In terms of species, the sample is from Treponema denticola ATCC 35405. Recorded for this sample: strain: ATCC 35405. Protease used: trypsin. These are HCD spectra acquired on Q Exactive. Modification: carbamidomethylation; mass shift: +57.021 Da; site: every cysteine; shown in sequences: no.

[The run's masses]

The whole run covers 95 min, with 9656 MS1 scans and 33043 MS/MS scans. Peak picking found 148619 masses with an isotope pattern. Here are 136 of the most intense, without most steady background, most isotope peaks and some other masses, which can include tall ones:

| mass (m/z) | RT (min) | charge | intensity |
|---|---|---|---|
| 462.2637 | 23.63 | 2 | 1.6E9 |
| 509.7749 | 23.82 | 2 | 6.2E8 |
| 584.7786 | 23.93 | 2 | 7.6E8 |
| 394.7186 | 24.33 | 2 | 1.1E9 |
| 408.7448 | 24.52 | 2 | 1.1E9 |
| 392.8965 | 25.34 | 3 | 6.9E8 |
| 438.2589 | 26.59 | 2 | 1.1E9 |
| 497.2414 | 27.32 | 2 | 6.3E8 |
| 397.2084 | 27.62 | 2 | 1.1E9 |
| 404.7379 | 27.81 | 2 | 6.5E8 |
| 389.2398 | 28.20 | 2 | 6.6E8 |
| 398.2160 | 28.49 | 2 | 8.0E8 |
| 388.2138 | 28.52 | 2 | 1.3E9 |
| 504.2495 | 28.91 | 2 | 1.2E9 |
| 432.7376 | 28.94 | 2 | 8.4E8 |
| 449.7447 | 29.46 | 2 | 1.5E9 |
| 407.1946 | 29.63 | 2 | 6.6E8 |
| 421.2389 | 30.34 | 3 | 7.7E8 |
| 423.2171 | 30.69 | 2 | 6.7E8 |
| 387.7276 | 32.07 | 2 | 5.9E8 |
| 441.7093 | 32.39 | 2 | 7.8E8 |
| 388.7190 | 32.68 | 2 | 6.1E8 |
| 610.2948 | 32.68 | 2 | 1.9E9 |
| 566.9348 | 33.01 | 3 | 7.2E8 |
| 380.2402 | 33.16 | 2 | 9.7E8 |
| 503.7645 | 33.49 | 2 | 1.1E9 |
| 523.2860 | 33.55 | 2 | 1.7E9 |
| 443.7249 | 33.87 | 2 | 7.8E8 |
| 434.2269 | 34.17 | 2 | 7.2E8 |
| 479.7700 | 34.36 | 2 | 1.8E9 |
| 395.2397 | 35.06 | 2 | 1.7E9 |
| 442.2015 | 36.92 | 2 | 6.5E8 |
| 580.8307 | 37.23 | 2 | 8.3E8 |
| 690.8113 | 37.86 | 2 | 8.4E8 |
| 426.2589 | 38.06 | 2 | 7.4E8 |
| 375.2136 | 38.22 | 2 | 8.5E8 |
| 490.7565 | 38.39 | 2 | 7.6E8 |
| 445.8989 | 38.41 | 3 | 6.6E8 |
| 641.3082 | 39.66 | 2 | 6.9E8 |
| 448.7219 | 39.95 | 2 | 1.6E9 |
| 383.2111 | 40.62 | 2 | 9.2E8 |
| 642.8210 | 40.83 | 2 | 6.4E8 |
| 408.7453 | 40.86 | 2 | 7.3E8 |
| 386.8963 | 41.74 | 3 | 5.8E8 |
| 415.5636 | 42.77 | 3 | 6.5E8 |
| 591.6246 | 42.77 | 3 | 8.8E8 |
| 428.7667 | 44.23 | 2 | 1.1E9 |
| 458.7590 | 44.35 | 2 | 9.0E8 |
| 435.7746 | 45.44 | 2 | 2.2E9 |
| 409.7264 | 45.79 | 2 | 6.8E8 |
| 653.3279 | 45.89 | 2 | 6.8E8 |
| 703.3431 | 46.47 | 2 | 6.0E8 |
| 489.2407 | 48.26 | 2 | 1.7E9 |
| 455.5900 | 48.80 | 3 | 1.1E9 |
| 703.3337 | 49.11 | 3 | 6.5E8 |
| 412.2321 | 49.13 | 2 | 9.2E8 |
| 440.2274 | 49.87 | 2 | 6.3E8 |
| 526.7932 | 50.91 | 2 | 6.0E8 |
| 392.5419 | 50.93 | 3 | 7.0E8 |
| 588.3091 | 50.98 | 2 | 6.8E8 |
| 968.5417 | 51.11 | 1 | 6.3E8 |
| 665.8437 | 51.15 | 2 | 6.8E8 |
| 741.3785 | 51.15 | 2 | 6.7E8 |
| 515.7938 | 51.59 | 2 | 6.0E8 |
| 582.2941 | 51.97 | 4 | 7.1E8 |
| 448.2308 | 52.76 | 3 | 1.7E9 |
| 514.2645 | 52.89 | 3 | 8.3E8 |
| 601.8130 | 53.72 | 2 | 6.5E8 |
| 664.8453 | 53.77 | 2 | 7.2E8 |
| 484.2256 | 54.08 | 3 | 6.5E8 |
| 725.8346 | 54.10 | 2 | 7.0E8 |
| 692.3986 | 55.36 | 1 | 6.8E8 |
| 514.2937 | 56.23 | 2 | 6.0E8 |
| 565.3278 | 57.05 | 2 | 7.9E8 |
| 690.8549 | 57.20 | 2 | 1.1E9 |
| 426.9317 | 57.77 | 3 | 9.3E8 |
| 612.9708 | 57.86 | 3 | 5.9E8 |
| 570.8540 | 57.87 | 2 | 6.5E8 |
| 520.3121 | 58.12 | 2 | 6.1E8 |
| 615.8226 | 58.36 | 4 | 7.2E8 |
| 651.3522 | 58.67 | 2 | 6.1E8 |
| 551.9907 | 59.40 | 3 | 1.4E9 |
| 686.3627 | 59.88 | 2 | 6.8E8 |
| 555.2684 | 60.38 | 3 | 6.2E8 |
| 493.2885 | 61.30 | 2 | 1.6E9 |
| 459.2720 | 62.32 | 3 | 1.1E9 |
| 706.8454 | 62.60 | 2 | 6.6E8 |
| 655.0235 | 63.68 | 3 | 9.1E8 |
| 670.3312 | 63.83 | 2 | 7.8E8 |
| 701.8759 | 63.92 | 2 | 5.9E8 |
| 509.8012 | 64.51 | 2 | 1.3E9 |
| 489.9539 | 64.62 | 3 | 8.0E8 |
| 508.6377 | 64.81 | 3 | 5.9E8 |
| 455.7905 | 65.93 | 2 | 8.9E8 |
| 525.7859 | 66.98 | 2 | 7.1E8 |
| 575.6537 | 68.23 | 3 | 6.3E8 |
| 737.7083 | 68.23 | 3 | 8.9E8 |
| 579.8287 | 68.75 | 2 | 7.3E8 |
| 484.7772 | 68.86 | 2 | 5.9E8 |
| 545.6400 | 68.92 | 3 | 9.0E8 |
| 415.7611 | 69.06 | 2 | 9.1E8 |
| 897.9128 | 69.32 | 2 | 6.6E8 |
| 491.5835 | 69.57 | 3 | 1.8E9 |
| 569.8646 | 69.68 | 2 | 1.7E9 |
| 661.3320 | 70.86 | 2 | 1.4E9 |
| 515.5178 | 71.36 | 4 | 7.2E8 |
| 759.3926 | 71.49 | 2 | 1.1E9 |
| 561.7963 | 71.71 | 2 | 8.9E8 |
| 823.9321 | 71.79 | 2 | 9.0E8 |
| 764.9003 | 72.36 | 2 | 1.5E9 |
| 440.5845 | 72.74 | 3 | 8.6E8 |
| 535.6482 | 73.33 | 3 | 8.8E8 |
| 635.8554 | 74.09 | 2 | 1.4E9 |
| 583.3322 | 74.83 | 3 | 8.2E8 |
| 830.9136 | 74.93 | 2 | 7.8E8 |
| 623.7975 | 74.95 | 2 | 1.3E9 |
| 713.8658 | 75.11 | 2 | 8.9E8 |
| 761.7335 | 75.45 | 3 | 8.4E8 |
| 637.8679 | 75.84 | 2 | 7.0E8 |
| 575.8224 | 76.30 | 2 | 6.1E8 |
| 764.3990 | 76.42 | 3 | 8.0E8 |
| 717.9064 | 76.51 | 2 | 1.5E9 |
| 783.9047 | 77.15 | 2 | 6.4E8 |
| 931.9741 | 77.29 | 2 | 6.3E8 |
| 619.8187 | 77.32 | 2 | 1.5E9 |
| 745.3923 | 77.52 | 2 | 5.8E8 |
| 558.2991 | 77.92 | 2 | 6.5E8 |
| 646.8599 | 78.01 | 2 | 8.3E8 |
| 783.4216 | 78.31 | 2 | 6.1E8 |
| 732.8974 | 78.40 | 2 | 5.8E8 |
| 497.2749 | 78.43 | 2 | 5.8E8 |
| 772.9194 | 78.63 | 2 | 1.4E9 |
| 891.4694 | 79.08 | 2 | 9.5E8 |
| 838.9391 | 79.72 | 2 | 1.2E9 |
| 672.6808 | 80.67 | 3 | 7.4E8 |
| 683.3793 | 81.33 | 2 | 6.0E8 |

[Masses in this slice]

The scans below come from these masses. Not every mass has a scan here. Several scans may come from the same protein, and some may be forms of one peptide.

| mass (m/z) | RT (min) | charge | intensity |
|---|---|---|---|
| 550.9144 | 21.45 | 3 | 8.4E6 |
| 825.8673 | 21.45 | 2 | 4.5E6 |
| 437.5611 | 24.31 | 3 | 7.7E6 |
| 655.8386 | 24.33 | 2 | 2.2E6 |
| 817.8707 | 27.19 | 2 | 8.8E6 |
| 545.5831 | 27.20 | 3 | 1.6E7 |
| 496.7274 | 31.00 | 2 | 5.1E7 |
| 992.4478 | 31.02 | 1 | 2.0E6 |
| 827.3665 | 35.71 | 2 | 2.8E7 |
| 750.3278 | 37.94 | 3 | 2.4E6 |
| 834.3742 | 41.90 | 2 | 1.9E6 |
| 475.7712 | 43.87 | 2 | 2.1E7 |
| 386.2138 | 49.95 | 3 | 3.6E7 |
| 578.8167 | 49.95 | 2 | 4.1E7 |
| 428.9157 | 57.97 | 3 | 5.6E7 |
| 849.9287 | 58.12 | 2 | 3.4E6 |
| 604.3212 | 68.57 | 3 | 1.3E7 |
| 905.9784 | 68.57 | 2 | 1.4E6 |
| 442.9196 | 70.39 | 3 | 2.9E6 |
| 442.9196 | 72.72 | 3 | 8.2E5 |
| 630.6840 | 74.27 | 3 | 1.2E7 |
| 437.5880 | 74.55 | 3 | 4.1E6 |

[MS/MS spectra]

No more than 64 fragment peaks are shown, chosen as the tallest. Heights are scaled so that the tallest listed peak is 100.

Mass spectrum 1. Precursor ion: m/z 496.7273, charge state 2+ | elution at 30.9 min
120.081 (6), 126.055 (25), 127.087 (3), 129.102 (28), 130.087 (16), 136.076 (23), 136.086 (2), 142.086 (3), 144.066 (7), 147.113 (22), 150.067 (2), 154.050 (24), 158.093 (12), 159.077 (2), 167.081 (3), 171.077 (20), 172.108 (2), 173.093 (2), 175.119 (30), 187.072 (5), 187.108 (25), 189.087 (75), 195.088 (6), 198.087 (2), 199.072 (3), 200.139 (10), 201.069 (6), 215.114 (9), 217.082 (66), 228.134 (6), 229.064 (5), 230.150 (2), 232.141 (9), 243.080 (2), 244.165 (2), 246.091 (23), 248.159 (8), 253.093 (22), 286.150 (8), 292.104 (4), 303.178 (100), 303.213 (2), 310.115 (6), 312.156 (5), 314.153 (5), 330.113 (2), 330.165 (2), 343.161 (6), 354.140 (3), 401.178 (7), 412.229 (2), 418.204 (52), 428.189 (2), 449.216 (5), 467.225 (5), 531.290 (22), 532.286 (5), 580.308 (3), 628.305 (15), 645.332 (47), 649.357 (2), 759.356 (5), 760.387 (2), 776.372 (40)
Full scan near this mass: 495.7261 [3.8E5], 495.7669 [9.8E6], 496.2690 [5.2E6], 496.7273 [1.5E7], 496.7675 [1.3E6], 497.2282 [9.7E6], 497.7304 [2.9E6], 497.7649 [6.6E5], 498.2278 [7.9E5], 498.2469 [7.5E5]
Top candidate: SEMNIDAGR, probability 0.99
From: TldD/PmbA family protein (TDE_1292, Q73N63)
Peak identities: 158.093 y(1)-17; 159.077 int DA-28; 175.119 y(1); 187.072 int DA; 189.087 a(2); 199.072 b(2)-18; 200.139 int NI-28; 215.114 y(2)-17; 217.082 b(2); 228.134 int NI; 232.141 y(2); 246.091 int MN; 286.150 y(3)-17; 303.178 y(3); 330.113 b(3)-18; 343.161 int NID; 401.178 y(4)-17; 418.204 y(4); 531.290 y(5); 628.305 y(6)-17; 645.332 y(6); 776.372 y(7)

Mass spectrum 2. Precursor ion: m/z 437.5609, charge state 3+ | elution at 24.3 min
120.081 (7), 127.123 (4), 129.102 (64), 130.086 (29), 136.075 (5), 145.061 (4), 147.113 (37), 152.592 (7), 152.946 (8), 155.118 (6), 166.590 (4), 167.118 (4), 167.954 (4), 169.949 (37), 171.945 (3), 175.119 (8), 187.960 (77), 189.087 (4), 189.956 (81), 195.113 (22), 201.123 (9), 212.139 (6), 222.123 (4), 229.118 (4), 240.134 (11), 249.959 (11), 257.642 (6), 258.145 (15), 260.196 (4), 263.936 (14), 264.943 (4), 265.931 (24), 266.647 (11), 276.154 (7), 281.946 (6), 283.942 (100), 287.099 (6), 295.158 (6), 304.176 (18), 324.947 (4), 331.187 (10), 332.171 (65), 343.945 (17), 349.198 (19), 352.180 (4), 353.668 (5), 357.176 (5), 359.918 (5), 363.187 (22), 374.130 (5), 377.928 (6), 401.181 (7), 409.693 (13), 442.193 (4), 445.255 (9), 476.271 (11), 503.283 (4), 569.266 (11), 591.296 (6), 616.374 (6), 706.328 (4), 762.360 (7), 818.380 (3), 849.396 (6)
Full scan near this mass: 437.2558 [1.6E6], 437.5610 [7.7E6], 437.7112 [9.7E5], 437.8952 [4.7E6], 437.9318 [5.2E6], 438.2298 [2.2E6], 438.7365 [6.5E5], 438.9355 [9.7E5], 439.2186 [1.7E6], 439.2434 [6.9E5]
Top candidate: [Delta:H(2)C(2)]-KGHISGNDLSEK, probability 0.90
From: TldD/PmbA family protein (TDE_1292, Q73N63)
Peak identities: 127.123 a(1); 129.102 y(1)-18; 130.086 y(1)-17; 147.113 y(1); 155.118 b(1); 166.590 b(3)-17^2; 195.113 b(2)-17; 212.139 b(2); 258.145 y(2)-18; 266.647 b(5)-17^2; 276.154 y(2); 287.099 int GND; 295.158 b(6)-17^2; 331.187 b(3)-18; 332.171 b(3)-17; 349.198 b(3); 352.180 b(7)-17^2; 363.187 y(3); 374.130 int SGND; 409.693 b(8)-17^2; 445.255 b(4)-17; 476.271 y(4); 591.296 y(5); 762.360 y(7); 818.380 b(8)-17; 849.396 y(8)

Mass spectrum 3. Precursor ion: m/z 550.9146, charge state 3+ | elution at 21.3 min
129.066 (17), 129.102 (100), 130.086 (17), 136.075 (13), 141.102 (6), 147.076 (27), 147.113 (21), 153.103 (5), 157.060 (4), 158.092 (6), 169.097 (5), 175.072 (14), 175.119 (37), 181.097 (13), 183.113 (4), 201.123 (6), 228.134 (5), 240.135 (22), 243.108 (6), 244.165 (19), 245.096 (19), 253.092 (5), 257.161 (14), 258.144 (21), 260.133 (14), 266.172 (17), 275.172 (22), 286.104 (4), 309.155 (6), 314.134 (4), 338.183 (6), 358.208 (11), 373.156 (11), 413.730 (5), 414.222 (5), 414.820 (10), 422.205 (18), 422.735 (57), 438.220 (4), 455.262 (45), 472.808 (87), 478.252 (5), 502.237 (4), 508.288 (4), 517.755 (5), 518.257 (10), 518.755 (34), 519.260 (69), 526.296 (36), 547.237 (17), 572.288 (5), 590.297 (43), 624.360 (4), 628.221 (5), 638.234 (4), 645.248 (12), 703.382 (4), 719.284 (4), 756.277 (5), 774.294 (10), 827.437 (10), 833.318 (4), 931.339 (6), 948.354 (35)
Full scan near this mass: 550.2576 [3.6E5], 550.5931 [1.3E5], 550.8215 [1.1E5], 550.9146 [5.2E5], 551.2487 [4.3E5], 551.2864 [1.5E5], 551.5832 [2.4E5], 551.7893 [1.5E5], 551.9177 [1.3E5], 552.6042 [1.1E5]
Top candidate: SSEKDDGNDIAPM[Oxidation]QK, probability 0.99
From: TldD/PmbA family protein (TDE_1292, Q73N63)
Peak identities: 129.102 y(1)-18; 130.086 y(1)-17; 147.076 a(2); 147.113 y(1); 157.060 b(2)-18; 175.072 b(2); 228.134 y(4)-64^2; 257.161 y(2)-18; 258.144 y(2)-17; 260.133 y(4)^2; 275.172 y(2); 286.104 b(3)-18; 358.208 y(3)-64; 373.156 int PM[Oxidation]Q; 422.205 y(3); 455.262 y(4)-64; 502.237 y(4)-17; 519.260 y(4); 526.296 y(5)-64; 547.237 b(5); 590.297 y(5); 703.382 y(6); 719.284 b(7); 948.354 b(9)

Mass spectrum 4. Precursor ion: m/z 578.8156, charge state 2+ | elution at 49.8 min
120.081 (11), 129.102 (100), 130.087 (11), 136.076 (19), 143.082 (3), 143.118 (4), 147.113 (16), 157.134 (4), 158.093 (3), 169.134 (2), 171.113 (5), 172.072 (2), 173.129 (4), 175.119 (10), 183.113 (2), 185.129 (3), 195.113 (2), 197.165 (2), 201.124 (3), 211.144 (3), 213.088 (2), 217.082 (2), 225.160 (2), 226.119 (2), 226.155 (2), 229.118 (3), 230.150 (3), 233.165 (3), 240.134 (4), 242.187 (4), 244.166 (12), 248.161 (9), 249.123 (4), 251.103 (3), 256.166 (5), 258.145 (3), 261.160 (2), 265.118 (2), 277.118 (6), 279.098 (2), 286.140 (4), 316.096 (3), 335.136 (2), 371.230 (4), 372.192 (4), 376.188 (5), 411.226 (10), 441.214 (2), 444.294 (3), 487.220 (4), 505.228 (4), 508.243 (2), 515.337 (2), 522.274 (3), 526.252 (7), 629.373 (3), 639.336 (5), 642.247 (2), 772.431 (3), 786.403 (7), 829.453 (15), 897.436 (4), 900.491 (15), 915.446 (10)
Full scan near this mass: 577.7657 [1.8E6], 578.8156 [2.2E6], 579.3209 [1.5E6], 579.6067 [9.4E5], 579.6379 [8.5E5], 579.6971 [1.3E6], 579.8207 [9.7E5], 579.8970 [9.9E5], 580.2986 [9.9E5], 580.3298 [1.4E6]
Top candidate: LKEFLDYTK, probability 0.99
From: TldD/PmbA family protein (TDE_1292, Q73N63)
Peak identities: 120.081 immonium F; 129.102 y(1)-18; 130.087 y(1)-17; 136.076 immonium Y; 147.113 y(1); 225.160 b(2)-17; 230.150 y(2)-18; 242.187 b(2); 248.161 y(2); 371.230 b(3); 376.188 int FLD; 411.226 y(3); 505.228 int EFLD; 508.243 y(4)-18; 522.274 y(8)^2; 526.252 y(4); 639.336 y(5); 786.403 y(6); 897.436 y(7)-18; 915.446 y(7)

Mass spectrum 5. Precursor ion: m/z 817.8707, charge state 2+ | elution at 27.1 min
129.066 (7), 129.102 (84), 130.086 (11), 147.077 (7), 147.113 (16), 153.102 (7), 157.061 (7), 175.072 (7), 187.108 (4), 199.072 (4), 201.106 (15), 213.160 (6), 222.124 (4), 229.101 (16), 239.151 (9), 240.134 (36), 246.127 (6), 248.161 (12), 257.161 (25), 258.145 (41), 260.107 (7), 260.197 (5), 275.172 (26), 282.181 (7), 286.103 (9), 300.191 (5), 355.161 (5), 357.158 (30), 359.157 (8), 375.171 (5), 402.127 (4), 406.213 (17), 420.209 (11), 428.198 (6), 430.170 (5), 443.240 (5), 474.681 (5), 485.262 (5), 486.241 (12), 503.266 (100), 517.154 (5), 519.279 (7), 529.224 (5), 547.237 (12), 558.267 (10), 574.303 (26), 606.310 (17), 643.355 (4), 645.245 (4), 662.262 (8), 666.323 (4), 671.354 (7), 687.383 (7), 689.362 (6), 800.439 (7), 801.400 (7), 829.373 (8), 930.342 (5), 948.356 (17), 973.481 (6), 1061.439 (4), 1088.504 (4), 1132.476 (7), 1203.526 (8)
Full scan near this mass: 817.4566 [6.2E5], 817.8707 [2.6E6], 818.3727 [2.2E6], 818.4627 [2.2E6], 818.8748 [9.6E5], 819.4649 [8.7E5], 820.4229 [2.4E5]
Against scan 3, the neutral mass is about 16.00 Da lighter. Shared peaks include that scan's b(2), b(5), b(9), y(1) and y(2). Shifted by that mass: scan 3's y(3) to 406.213, y(4) to 503.266, y(5) to 574.303, y(6) to 687.383.
Top candidate: SSEKDDGNDIAPMQK, probability 0.99
From: TldD/PmbA family protein (TDE_1292, Q73N63)
Peak identities: 129.102 y(1)-18; 130.086 y(1)-17; 147.077 a(2); 147.113 y(1); 157.061 b(2)-18; 175.072 b(2); 201.106 int PM-28; 229.101 int PM; 257.161 y(2)-18; 258.145 y(2)-17; 260.107 int MQ; 275.172 y(2); 282.181 int IAP; 286.103 b(3)-18; 357.158 int PMQ; 359.157 int KDD; 402.127 int DDGN; 406.213 y(3); 428.198 int APMQ; 474.681 b(9)^2; 486.241 y(4)-17; 503.266 y(4); 529.224 b(5)-18; 547.237 b(5); 574.303 y(5); 662.262 b(6); 666.323 y(12)^2; 687.383 y(6); 930.342 b(9)-18; 948.356 b(9); 973.481 y(9); 1061.439 b(10); 1088.504 y(10); 1132.476 b(11); 1203.526 y(11)

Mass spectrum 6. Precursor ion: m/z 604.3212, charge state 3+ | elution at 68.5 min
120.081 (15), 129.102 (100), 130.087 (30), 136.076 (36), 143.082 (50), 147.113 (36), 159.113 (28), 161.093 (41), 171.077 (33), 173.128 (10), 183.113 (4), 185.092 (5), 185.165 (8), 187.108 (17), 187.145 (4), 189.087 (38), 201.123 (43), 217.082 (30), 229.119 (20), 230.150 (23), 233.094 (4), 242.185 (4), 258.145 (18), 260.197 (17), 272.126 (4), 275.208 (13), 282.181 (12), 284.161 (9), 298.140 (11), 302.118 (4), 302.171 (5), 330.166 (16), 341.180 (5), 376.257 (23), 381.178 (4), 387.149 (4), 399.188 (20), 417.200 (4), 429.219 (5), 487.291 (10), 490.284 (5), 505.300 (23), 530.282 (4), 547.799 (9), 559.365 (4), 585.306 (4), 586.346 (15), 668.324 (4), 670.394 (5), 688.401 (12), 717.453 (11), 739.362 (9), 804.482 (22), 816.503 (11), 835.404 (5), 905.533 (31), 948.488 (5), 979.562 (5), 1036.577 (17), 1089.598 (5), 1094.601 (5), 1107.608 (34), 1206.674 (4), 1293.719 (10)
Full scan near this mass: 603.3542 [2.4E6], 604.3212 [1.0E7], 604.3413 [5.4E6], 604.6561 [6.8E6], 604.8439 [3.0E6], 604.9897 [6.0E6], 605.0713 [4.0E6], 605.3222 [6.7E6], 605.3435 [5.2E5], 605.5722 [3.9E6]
Top candidate: STTDISVAMTSLVETKK, probability 0.99
From: TldD/PmbA family protein (TDE_1292, Q73N63)
Peak identities: 129.102 y(1)-18; 130.087 y(1)-17; 147.113 y(1); 161.093 a(2); 171.077 b(2)-18; 189.087 b(2); 258.145 int SVA; 272.126 b(3)-18; 275.208 y(2); 284.161 int TSL-18; 302.171 int TSL; 330.166 int TDI; 376.257 y(3); 387.149 b(4)-18; 417.200 int TDIS; 487.291 y(4)-18; 505.300 y(4); 717.453 y(6); 804.482 y(7); 905.533 y(8); 1036.577 y(9); 1089.598 y(10)-18; 1107.608 y(10); 1206.674 y(11); 1293.719 y(12)

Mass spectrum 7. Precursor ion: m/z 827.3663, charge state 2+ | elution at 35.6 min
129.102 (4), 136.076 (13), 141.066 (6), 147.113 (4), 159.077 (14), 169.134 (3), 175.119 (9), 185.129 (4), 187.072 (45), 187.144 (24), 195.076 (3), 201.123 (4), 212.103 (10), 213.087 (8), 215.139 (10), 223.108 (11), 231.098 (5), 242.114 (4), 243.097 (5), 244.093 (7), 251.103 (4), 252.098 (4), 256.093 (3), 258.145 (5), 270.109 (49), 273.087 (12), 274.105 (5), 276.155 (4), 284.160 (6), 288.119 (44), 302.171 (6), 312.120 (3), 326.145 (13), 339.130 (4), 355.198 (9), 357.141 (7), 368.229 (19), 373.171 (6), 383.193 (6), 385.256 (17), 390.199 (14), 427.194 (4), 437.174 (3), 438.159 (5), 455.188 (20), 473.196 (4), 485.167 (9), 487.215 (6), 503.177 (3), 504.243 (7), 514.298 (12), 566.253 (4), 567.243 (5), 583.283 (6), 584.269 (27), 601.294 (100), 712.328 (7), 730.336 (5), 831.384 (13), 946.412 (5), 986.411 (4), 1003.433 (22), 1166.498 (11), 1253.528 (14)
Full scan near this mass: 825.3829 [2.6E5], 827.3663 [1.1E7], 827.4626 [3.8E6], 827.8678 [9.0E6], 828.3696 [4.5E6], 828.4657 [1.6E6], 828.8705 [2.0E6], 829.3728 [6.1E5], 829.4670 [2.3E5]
Top candidate: GETLSYGDTEPNNEK, probability 0.99
From: TldD/PmbA family protein (TDE_1292, Q73N63)
Peak identities: 129.102 y(1)-18; 136.076 immonium Y; 147.113 y(1); 159.077 a(2); 187.072 b(2); 187.144 int TL-28; 201.123 int LS; 212.103 int PN; 213.087 int ET-18; 215.139 int TL; 223.108 int SY-28; 231.098 int ET; 244.093 int NE; 251.103 int SY; 256.093 int GDT-18; 258.145 y(2)-18; 270.109 b(3)-18; 274.105 int GDT; 276.155 y(2); 284.160 int TLS-18; 288.119 b(3); 302.171 int TLS; 326.145 int PNN; 373.171 y(3)-17; 383.193 b(4)-18; 390.199 y(3); 455.188 int EPNN; 487.215 y(4)-17; 504.243 y(4); 583.283 y(5)-18; 584.269 y(5)-17; 601.294 y(5); 712.328 y(6)-18; 730.336 y(6); 831.384 y(7); 946.412 y(8); 986.411 y(9)-17; 1003.433 y(9); 1166.498 y(10); 1253.528 y(11)

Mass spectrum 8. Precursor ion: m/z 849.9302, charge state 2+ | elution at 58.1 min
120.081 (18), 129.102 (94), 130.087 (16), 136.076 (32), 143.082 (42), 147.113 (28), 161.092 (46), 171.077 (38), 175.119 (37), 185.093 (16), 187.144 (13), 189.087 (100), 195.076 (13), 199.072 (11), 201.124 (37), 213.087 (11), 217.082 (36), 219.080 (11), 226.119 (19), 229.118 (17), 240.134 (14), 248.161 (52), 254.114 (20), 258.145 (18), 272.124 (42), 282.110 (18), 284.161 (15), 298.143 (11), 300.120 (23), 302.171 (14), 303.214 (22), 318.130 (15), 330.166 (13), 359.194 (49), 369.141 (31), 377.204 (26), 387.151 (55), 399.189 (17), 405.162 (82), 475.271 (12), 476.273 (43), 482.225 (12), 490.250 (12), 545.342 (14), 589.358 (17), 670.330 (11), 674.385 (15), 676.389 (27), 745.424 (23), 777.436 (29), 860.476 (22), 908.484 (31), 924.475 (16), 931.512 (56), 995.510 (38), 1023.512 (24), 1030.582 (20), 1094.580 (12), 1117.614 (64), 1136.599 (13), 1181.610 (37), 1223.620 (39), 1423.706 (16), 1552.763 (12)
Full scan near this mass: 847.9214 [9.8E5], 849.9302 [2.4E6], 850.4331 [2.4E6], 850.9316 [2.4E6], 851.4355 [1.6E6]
Relative to scan 6, this peptide measures about 112.10 Da lighter. Shared peaks include that scan's b(2) and y(1). Moved by the same mass: that scan's y(9) to 924.475 (y(8) here), y(10) to 995.510 (y(9) here), y(11) to 1094.580 (y(10) here), y(12) to 1181.610 (y(11) here).
Top candidate: STTDISVAM[Oxidation]TSLVETK, probability 0.99
From: TldD/PmbA family protein (TDE_1292, Q73N63)
Peak identities: 129.102 y(1)-18; 130.087 y(1)-17; 147.113 y(1); 161.092 a(2); 171.077 b(2)-18; 189.087 b(2); 199.072 int TD-18; 201.124 int IS; 217.082 int TD; 219.080 int AM[Oxidation]; 229.118 int DI; 240.134 int SVA-18; 248.161 y(2); 258.145 int SVA; 272.124 b(3)-18; 284.161 int TSL-18; 300.120 int TTD-18; 302.171 int TSL; 318.130 int TTD; 330.166 int TDI; 359.194 y(3)-18; 377.204 y(3); 387.151 b(4)-18; 405.162 b(4); 476.273 y(4); 589.358 y(5); 676.389 y(6); 777.436 y(7); 860.476 y(8)-64; 924.475 y(8); 931.512 y(9)-64; 995.510 y(9); 1030.582 y(10)-64; 1094.580 y(10); 1117.614 y(11)-64; 1181.610 y(11)

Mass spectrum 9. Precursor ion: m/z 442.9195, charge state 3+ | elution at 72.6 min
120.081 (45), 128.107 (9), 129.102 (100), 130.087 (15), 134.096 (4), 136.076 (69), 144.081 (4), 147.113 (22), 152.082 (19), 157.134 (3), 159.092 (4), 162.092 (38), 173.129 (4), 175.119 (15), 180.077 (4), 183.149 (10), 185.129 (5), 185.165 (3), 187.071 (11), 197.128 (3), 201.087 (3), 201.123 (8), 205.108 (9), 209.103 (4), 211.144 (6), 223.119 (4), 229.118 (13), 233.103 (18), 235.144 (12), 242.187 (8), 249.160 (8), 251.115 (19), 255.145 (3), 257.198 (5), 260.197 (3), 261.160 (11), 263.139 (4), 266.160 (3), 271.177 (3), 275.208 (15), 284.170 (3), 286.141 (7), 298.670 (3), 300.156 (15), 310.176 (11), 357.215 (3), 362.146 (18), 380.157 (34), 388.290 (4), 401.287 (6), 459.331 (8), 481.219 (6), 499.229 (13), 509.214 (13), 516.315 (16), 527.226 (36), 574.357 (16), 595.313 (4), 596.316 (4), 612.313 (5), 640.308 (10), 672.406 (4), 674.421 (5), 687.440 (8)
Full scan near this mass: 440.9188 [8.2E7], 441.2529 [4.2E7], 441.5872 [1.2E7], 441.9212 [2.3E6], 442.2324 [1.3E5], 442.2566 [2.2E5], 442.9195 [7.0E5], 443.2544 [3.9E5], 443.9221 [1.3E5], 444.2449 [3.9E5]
Top candidate: [Acetyl]-HAEFILDALKK, probability 0.85 / none of these, probability 0.15
From: TldD/PmbA family protein (TDE_1292, Q73N63)
Peak identities: 120.081 immonium F; 129.102 y(1)-18; 130.087 y(1)-17; 147.113 y(1); 152.082 a(1); 180.077 b(1); 223.119 a(2); 233.103 b(2)-18; 251.115 b(2); 257.198 y(2)-18; 275.208 y(2); 300.156 int LDA; 362.146 b(3)-18; 380.157 b(3); 388.290 y(3); 459.331 y(4); 499.229 a(4); 509.214 b(4)-18; 527.226 b(4); 574.357 y(5); 612.313 a(5); 640.308 b(5); 687.440 y(6)

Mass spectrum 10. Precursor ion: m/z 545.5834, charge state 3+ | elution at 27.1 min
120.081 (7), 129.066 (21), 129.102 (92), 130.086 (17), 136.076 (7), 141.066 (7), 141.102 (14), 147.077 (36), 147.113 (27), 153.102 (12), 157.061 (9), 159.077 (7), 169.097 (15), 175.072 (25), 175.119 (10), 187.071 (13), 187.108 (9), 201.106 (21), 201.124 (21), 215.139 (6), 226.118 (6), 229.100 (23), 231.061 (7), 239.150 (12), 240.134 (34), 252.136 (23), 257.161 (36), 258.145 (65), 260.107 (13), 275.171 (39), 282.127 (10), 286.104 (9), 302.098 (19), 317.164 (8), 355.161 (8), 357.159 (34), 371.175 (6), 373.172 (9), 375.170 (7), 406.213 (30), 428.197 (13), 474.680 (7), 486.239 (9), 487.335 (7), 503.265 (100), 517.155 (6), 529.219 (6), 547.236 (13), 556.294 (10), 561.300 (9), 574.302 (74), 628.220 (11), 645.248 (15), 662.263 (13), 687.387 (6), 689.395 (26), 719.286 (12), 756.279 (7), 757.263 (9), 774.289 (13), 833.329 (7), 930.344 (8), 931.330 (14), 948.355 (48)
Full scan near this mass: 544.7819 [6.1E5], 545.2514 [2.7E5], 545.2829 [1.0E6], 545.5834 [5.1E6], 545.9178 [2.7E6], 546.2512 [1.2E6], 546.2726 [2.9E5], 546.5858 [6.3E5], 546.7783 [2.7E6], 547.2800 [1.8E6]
The same neutral mass as scan 5, in a different charge state and at about the same time. Shared peaks include that scan's b(9), b(9)^2, y(1), y(2), y(3), y(4), y(5) and y(6).
Top candidate: SSEKDDGNDIAPMQK, probability 0.99
From: TldD/PmbA family protein (TDE_1292, Q73N63)
Peak identities: 129.102 y(1)-18; 130.086 y(1)-17; 141.102 int AP-28; 147.077 a(2); 147.113 y(1); 157.061 b(2)-18; 169.097 int AP; 175.072 b(2); 201.106 int PM-28; 229.100 int PM; 231.061 int DD; 252.136 y(4)^2; 257.161 y(2)-18; 258.145 y(2)-17; 260.107 int MQ; 275.171 y(2); 286.104 b(3)-18; 355.161 int EKD-18; 357.159 int PMQ; 373.172 int EKD; 406.213 y(3); 428.197 int APMQ; 474.680 b(9)^2; 486.239 y(4)-17; 503.265 y(4); 547.236 b(5); 574.302 y(5); 662.263 b(6); 687.387 y(6); 719.286 b(7); 833.329 b(8); 930.344 b(9)-18; 931.330 b(9)-17; 948.355 b(9)

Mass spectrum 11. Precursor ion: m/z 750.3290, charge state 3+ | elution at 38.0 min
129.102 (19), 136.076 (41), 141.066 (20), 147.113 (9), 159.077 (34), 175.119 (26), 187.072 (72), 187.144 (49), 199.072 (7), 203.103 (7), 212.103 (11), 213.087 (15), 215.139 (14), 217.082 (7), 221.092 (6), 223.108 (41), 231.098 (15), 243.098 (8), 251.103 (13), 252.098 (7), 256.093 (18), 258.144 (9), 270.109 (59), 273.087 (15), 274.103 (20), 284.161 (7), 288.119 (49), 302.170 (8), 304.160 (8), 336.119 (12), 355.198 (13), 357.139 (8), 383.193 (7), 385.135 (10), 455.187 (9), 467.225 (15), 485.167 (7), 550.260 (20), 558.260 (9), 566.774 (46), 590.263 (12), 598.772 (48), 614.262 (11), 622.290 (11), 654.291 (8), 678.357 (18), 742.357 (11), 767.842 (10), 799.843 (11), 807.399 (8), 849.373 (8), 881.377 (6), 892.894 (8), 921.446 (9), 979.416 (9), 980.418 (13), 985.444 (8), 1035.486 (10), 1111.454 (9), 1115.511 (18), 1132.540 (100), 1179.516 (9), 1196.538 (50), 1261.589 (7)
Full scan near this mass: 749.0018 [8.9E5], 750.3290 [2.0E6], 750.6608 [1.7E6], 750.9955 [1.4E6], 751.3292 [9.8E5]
Against scan 7, this peptide measures about 595.25 Da heavier. Shared peaks include that scan's b(2) and b(3). Shifted by that mass: that scan's y(1) to 742.357 (y(5) here), y(3) to 985.444 (y(7) here), y(5) to 1196.538 (y(9) here).
Top candidate: GETLSYGDTEPNNEKM[Oxidation]YER, probability 0.99
From: TldD/PmbA family protein (TDE_1292, Q73N63)
Peak identities: 136.076 immonium Y; 159.077 a(2); 175.119 y(1); 187.072 b(2); 187.144 int TL-28; 199.072 int DT-18; 203.103 int ET-28; 212.103 int PN; 213.087 int ET-18; 215.139 int TL; 217.082 int DT; 221.092 int YG; 223.108 int SY-28; 231.098 int ET; 251.103 int SY; 256.093 int GDT-18; 258.144 int EK; 270.109 b(3)-18; 274.103 int GDT; 284.161 int TLS-18; 288.119 b(3); 302.170 int TLS; 304.160 y(2); 336.119 int YGD; 383.193 b(4)-18; 455.187 int EPNN; 467.225 y(3); 550.260 y(4)-64; 566.774 y(9)-64^2; 590.263 y(9)-17^2; 598.772 y(9)^2; 614.262 y(4); 654.291 y(10)-18^2; 678.357 y(5)-64; 742.357 y(5); 767.842 y(13)-64^2; 799.843 y(13)^2; 807.399 y(6)-64; 849.373 y(14)-64^2; 881.377 y(14)^2; 921.446 y(7)-64; 985.444 y(7); 1035.486 y(8)-64; 1132.540 y(9)-64; 1179.516 y(9)-17; 1196.538 y(9); 1261.589 y(10)-64

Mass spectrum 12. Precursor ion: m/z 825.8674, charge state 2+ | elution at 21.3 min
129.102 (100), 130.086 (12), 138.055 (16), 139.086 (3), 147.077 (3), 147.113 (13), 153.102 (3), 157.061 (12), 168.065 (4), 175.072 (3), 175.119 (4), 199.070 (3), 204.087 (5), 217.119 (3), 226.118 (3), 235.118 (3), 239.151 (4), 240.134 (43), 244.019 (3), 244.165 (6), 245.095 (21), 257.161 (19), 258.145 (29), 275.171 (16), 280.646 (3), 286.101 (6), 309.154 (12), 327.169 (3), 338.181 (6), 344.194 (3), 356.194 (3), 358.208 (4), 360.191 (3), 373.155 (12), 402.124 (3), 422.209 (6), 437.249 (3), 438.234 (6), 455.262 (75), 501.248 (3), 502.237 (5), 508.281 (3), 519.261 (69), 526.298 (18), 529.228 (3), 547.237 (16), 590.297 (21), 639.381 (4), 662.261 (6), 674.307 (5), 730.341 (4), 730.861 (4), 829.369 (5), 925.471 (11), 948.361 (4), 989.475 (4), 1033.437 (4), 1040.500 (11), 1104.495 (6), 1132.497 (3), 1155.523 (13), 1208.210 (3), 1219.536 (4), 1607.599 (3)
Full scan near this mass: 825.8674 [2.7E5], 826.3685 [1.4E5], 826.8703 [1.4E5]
Same neutral mass as scan 3, at another charge and at about the same time. The peaks in common include scan 3's b(2), b(5), b(9), y(1), y(2), y(3), y(4) and y(5).
Top candidate: SSEKDDGNDIAPM[Oxidation]QK, probability 0.99
From: TldD/PmbA family protein (TDE_1292, Q73N63)
Peak identities: 129.102 y(1)-18; 130.086 y(1)-17; 147.077 a(2); 147.113 y(1); 157.061 b(2)-18; 175.072 b(2); 257.161 y(2)-18; 258.145 y(2)-17; 275.171 y(2); 286.101 b(3)-18; 358.208 y(3)-64; 373.155 int PM[Oxidation]Q; 402.124 int DDGN; 422.209 y(3); 455.262 y(4)-64; 501.248 y(4)-18; 502.237 y(4)-17; 519.261 y(4); 526.298 y(5)-64; 529.228 b(5)-18; 547.237 b(5); 590.297 y(5); 639.381 y(6)-64; 662.261 b(6); 674.307 y(12)^2; 925.471 y(9)-64; 948.361 b(9); 989.475 y(9); 1040.500 y(10)-64; 1104.495 y(10); 1132.497 b(11); 1155.523 y(11)-64; 1219.536 y(11)

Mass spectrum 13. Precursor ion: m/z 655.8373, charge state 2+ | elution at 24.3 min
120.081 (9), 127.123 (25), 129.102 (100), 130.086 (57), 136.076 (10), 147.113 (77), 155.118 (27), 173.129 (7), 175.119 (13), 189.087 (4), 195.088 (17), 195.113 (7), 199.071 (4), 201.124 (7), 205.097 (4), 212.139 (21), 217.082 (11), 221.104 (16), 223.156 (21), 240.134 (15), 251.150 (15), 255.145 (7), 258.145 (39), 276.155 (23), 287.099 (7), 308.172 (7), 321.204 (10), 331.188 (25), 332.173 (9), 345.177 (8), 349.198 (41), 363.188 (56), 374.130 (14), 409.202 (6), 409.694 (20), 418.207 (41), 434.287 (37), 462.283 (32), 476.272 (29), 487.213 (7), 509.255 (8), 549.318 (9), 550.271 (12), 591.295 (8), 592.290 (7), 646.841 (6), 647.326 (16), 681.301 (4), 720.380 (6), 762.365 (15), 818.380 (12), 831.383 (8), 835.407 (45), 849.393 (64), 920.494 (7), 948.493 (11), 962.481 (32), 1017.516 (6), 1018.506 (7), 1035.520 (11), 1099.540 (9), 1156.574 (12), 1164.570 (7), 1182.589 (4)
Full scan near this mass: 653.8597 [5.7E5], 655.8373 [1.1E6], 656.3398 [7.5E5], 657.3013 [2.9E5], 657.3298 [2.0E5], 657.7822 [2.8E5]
Same neutral mass as scan 2, at another charge and at about the same time. The peaks in common include scan 2's b(3), y(1), y(2), y(3), y(4), y(5), y(7) and y(8).
Top candidate: [Delta:H(2)C(2)]-KGHISGNDLSEK, probability 0.90
From: TldD/PmbA family protein (TDE_1292, Q73N63)
Peak identities: 127.123 a(1); 129.102 y(1)-18; 130.086 y(1)-17; 147.113 y(1); 155.118 b(1); 173.129 int IS-28; 189.087 int SE-28; 195.088 int GH; 195.113 b(2)-17; 199.071 int SE-18; 201.124 int IS; 212.139 b(2); 217.082 int SE; 223.156 int HI-28; 251.150 int HI; 258.145 y(2)-18; 276.155 y(2); 287.099 int GND; 308.172 int GHI; 321.204 a(3); 331.188 b(3)-18; 332.173 b(3)-17; 345.177 y(3)-18; 349.198 b(3); 363.188 y(3); 374.130 int SGND; 409.202 b(8)-18^2; 409.694 b(8)-17^2; 418.207 b(8)^2; 434.287 a(4); 462.283 b(4); 476.272 y(4); 509.255 b(10)-18^2; 549.318 b(5); 550.271 y(10)^2; 591.295 y(5); 646.841 precursor-18^2; 647.326 precursor-17^2; 720.380 b(7); 762.365 y(7); 818.380 b(8)-17; 831.383 y(8)-18; 835.407 b(8); 849.393 y(8); 920.494 a(9); 948.493 b(9); 962.481 y(9); 1017.516 b(10)-18; 1018.506 b(10)-17; 1035.520 b(10); 1099.540 y(10); 1156.574 y(11); 1164.570 b(11)

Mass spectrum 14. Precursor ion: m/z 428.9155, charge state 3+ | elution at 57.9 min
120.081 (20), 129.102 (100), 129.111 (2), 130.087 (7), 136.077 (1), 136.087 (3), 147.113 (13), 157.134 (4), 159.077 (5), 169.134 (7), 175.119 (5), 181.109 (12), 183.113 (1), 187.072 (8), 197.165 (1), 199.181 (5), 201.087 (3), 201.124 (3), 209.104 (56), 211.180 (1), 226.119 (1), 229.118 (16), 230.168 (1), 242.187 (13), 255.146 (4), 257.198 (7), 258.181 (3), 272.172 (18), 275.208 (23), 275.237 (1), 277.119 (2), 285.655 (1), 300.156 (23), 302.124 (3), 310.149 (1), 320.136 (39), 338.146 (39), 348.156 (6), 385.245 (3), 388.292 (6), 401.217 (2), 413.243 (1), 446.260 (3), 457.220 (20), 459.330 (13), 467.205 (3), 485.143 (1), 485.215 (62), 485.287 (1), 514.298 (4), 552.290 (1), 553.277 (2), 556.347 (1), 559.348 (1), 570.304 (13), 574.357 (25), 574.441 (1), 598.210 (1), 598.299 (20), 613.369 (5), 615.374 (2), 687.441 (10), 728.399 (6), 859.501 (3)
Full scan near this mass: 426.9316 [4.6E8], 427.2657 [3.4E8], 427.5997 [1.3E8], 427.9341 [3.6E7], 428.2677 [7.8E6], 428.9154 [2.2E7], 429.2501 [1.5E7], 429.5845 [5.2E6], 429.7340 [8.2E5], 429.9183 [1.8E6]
Compared with scan 9, this peptide measures about 42.01 Da lighter. Recurring here: scan 9's y(1), y(2), y(3), y(4), y(5) and y(6). Moved by the same mass: that scan's b(2) to 209.104, b(3) to 338.146, b(4) to 485.215, b(5) to 598.299.
Top candidate: HAEFILDALKK, probability 0.99
From: TldD/PmbA family protein (TDE_1292, Q73N63)
Peak identities: 120.081 immonium F; 129.102 y(1)-18; 130.087 y(1)-17; 147.113 y(1); 159.077 int DA-28; 181.109 a(2); 187.072 int DA; 201.087 int AE; 201.124 int LD-28; 209.104 b(2); 229.118 int LD; 230.168 y(4)^2; 242.187 int LK; 257.198 y(2)-18; 258.181 y(2)-17; 275.208 y(2); 277.119 int EF; 300.156 int LDA; 310.149 a(3); 320.136 b(3)-18; 338.146 b(3); 348.156 int AEF; 388.292 y(3); 413.243 int ILDA; 457.220 a(4); 459.330 y(4); 467.205 b(4)-18; 485.215 b(4); 556.347 y(5)-18; 570.304 a(5); 574.357 y(5); 598.299 b(5); 687.441 y(6)

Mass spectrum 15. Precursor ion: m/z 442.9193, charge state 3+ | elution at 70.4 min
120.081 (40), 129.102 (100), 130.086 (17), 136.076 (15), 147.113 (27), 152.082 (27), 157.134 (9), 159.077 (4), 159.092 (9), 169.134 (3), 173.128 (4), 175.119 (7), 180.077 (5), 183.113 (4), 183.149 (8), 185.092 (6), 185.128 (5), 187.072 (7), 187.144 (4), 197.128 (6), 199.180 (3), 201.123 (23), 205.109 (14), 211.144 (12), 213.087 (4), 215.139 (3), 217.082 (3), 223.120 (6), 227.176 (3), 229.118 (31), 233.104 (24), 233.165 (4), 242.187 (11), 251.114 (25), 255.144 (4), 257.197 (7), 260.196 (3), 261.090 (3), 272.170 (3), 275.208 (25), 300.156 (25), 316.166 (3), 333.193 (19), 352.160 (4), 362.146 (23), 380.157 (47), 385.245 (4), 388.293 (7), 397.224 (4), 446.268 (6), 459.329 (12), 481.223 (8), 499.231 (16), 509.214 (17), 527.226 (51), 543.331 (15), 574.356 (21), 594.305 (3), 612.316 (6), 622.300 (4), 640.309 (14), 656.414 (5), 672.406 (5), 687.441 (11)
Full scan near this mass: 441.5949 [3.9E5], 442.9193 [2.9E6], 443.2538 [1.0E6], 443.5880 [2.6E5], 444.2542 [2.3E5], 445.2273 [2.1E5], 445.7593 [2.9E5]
Same precursor as scan 9, but 2 min earlier. Shared peaks include that scan's b(4), b(5), y(1), y(2), y(3), y(4), y(5) and y(6).
Top candidate: [Acetyl]-HAEFILDALKK, probability 0.90
From: TldD/PmbA family protein (TDE_1292, Q73N63)
Peak identities: 120.081 immonium F; 129.102 y(1)-18; 130.086 y(1)-17; 147.113 y(1); 152.082 a(1); 157.134 int AL-28; 159.077 int DA-28; 180.077 b(1); 185.128 int AL; 187.072 int DA; 199.180 int IL-28; 201.123 int LD-28; 223.120 a(2); 227.176 int IL; 229.118 int LD; 233.104 b(2)-18; 242.187 int LK; 251.114 b(2); 257.197 y(2)-18; 275.208 y(2); 300.156 int LDA; 352.160 a(3); 362.146 b(3)-18; 380.157 b(3); 388.293 y(3); 459.329 y(4); 499.231 a(4); 509.214 b(4)-18; 527.226 b(4); 574.356 y(5); 612.316 a(5); 622.300 b(5)-18; 640.309 b(5); 687.441 y(6)

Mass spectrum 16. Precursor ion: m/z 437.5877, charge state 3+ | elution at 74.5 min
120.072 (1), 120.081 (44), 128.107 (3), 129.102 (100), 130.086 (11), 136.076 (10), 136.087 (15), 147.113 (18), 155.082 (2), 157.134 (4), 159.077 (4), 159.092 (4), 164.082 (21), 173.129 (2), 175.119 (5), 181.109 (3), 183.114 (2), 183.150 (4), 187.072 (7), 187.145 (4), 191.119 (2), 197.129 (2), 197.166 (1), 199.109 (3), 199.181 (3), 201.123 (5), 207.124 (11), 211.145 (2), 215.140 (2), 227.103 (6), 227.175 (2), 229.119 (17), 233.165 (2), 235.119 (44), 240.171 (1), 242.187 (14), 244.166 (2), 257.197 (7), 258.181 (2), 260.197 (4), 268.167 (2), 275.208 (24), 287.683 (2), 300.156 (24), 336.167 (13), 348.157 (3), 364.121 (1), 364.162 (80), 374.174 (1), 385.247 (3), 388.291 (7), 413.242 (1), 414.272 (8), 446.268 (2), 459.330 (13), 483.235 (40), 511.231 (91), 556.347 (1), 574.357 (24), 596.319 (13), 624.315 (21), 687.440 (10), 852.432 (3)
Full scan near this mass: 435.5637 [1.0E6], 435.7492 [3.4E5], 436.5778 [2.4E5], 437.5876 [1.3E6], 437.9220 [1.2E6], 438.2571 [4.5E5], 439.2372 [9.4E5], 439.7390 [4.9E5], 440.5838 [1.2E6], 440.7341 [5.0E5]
Relative to scan 14, this peptide measures about 26.02 Da heavier. The peaks in common include that scan's y(1), y(2), y(3), y(4), y(5) and y(6). Shifted by that mass: that scan's b(2) to 235.119, b(3) to 364.162, b(4) to 511.231, b(5) to 624.315.
Top candidate: [Delta:H(2)C(2)]-HAEFILDALKK, probability 0.85 / none of these, probability 0.15
From: TldD/PmbA family protein (TDE_1292, Q73N63)
Peak identities: 120.081 immonium F; 129.102 y(1)-18; 130.086 y(1)-17; 136.087 a(1); 147.113 y(1); 159.077 int DA-28; 164.082 b(1); 187.072 int DA; 199.181 int IL-28; 201.123 int LD-28; 207.124 a(2); 227.175 int IL; 229.119 int LD; 235.119 b(2); 242.187 int LK; 257.197 y(2)-18; 258.181 y(2)-17; 275.208 y(2); 287.683 y(5)^2; 300.156 int LDA; 336.167 a(3); 348.157 int AEF; 364.162 b(3); 388.291 y(3); 413.242 int ILDA; 459.330 y(4); 483.235 a(4); 511.231 b(4); 556.347 y(5)-18; 574.357 y(5); 596.319 a(5); 624.315 b(5); 687.440 y(6); 852.432 b(7)

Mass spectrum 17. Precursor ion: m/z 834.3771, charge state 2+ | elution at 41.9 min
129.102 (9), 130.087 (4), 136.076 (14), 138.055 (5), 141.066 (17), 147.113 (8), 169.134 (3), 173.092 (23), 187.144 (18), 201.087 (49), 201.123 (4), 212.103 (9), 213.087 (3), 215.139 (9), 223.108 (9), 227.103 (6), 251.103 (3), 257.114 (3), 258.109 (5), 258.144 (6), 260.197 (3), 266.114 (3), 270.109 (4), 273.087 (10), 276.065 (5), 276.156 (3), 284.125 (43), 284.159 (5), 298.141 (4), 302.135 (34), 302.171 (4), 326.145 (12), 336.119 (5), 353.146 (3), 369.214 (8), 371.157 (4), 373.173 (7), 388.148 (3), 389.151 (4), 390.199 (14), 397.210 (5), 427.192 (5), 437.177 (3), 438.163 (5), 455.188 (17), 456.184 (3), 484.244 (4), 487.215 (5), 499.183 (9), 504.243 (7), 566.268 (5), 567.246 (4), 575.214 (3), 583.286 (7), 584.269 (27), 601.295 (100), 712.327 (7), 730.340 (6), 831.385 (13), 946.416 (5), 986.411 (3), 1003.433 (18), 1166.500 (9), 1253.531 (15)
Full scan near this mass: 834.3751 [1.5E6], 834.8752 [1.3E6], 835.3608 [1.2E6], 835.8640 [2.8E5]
Compared with scan 7, the neutral mass is about 14.02 Da heavier. Shared peaks include that scan's y(4), y(5), y(6), y(7), y(8), y(9), y(10) and y(11). Shifted by that mass: scan 7's b(2) to 201.087, b(3) to 302.135.
Top candidate: GE[Methyl]TLSYGDTEPNNEK, probability 0.90
From: TldD/PmbA family protein (TDE_1292, Q73N63)
Peak identities: 129.102 y(1)-18; 130.087 y(1)-17; 136.076 immonium Y; 147.113 y(1); 173.092 a(2); 187.144 int TL-28; 201.087 b(2); 201.123 int LS; 212.103 int PN; 215.139 int TL; 223.108 int SY-28; 227.103 int EP; 251.103 int SY; 258.144 y(2)-18; 276.156 y(2); 284.125 b(3)-18; 284.159 int TLS-18; 302.135 b(3); 302.171 int TLS; 326.145 int PNN; 336.119 int YGD; 373.173 y(3)-17; 390.199 y(3); 397.210 b(4)-18; 455.188 int EPNN; 484.244 b(5)-18; 487.215 y(4)-17; 504.243 y(4); 583.286 y(5)-18; 584.269 y(5)-17; 601.295 y(5); 712.327 y(6)-18; 730.340 y(6); 831.385 y(7); 946.416 y(8); 986.411 y(9)-17; 1003.433 y(9); 1166.500 y(10); 1253.531 y(11)

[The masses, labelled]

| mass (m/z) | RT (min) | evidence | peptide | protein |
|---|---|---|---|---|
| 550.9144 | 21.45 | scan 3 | SSEKDDGNDIAPM[Oxidation]QK | TldD/PmbA family protein (Q73N63) |
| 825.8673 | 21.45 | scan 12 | SSEKDDGNDIAPM[Oxidation]QK | TldD/PmbA family protein (Q73N63) |
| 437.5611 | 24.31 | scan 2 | [Delta:H(2)C(2)]-KGHISGNDLSEK | TldD/PmbA family protein (Q73N63) |
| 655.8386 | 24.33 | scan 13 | [Delta:H(2)C(2)]-KGHISGNDLSEK | TldD/PmbA family protein (Q73N63) |
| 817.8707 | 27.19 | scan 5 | SSEKDDGNDIAPMQK | TldD/PmbA family protein (Q73N63) |
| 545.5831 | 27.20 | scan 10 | SSEKDDGNDIAPMQK | TldD/PmbA family protein (Q73N63) |
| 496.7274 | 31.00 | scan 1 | SEMNIDAGR | TldD/PmbA family protein (Q73N63) |
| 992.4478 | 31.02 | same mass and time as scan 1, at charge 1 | SEMNIDAGR | TldD/PmbA family protein (Q73N63) |
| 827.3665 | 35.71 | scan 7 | GETLSYGDTEPNNEK | TldD/PmbA family protein (Q73N63) |
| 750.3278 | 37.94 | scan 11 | GETLSYGDTEPNNEKM[Oxidation]YER | TldD/PmbA family protein (Q73N63) |
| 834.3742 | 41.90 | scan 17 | GE[Methyl]TLSYGDTEPNNEK | TldD/PmbA family protein (Q73N63) |
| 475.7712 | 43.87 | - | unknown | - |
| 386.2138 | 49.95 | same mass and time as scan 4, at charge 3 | LKEFLDYTK | TldD/PmbA family protein (Q73N63) |
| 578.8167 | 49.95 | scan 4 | LKEFLDYTK | TldD/PmbA family protein (Q73N63) |
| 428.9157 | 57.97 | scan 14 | HAEFILDALKK | TldD/PmbA family protein (Q73N63) |
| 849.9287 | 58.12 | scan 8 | STTDISVAM[Oxidation]TSLVETK | TldD/PmbA family protein (Q73N63) |
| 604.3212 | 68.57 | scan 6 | STTDISVAMTSLVETKK | TldD/PmbA family protein (Q73N63) |
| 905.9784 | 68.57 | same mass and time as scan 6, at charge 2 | STTDISVAMTSLVETKK | TldD/PmbA family protein (Q73N63) |
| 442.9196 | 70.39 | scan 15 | [Acetyl]-HAEFILDALKK | TldD/PmbA family protein (Q73N63) |
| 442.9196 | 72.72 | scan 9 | [Acetyl]-HAEFILDALKK | TldD/PmbA family protein (Q73N63) |
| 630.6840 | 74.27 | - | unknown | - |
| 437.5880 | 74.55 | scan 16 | [Delta:H(2)C(2)]-HAEFILDALKK | TldD/PmbA family protein (Q73N63) |

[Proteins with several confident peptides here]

- Scans 1, 2, 3, 4, 5, 6, 7, 8, 9, 10, 11, 12, 13, 14, 15, 16 and 17: 9 peptides of TldD/PmbA family protein (TDE_1292, Q73N63). These scans cover residues 9-19, 35-43, 49-76 and 91-133 of its 435 residues.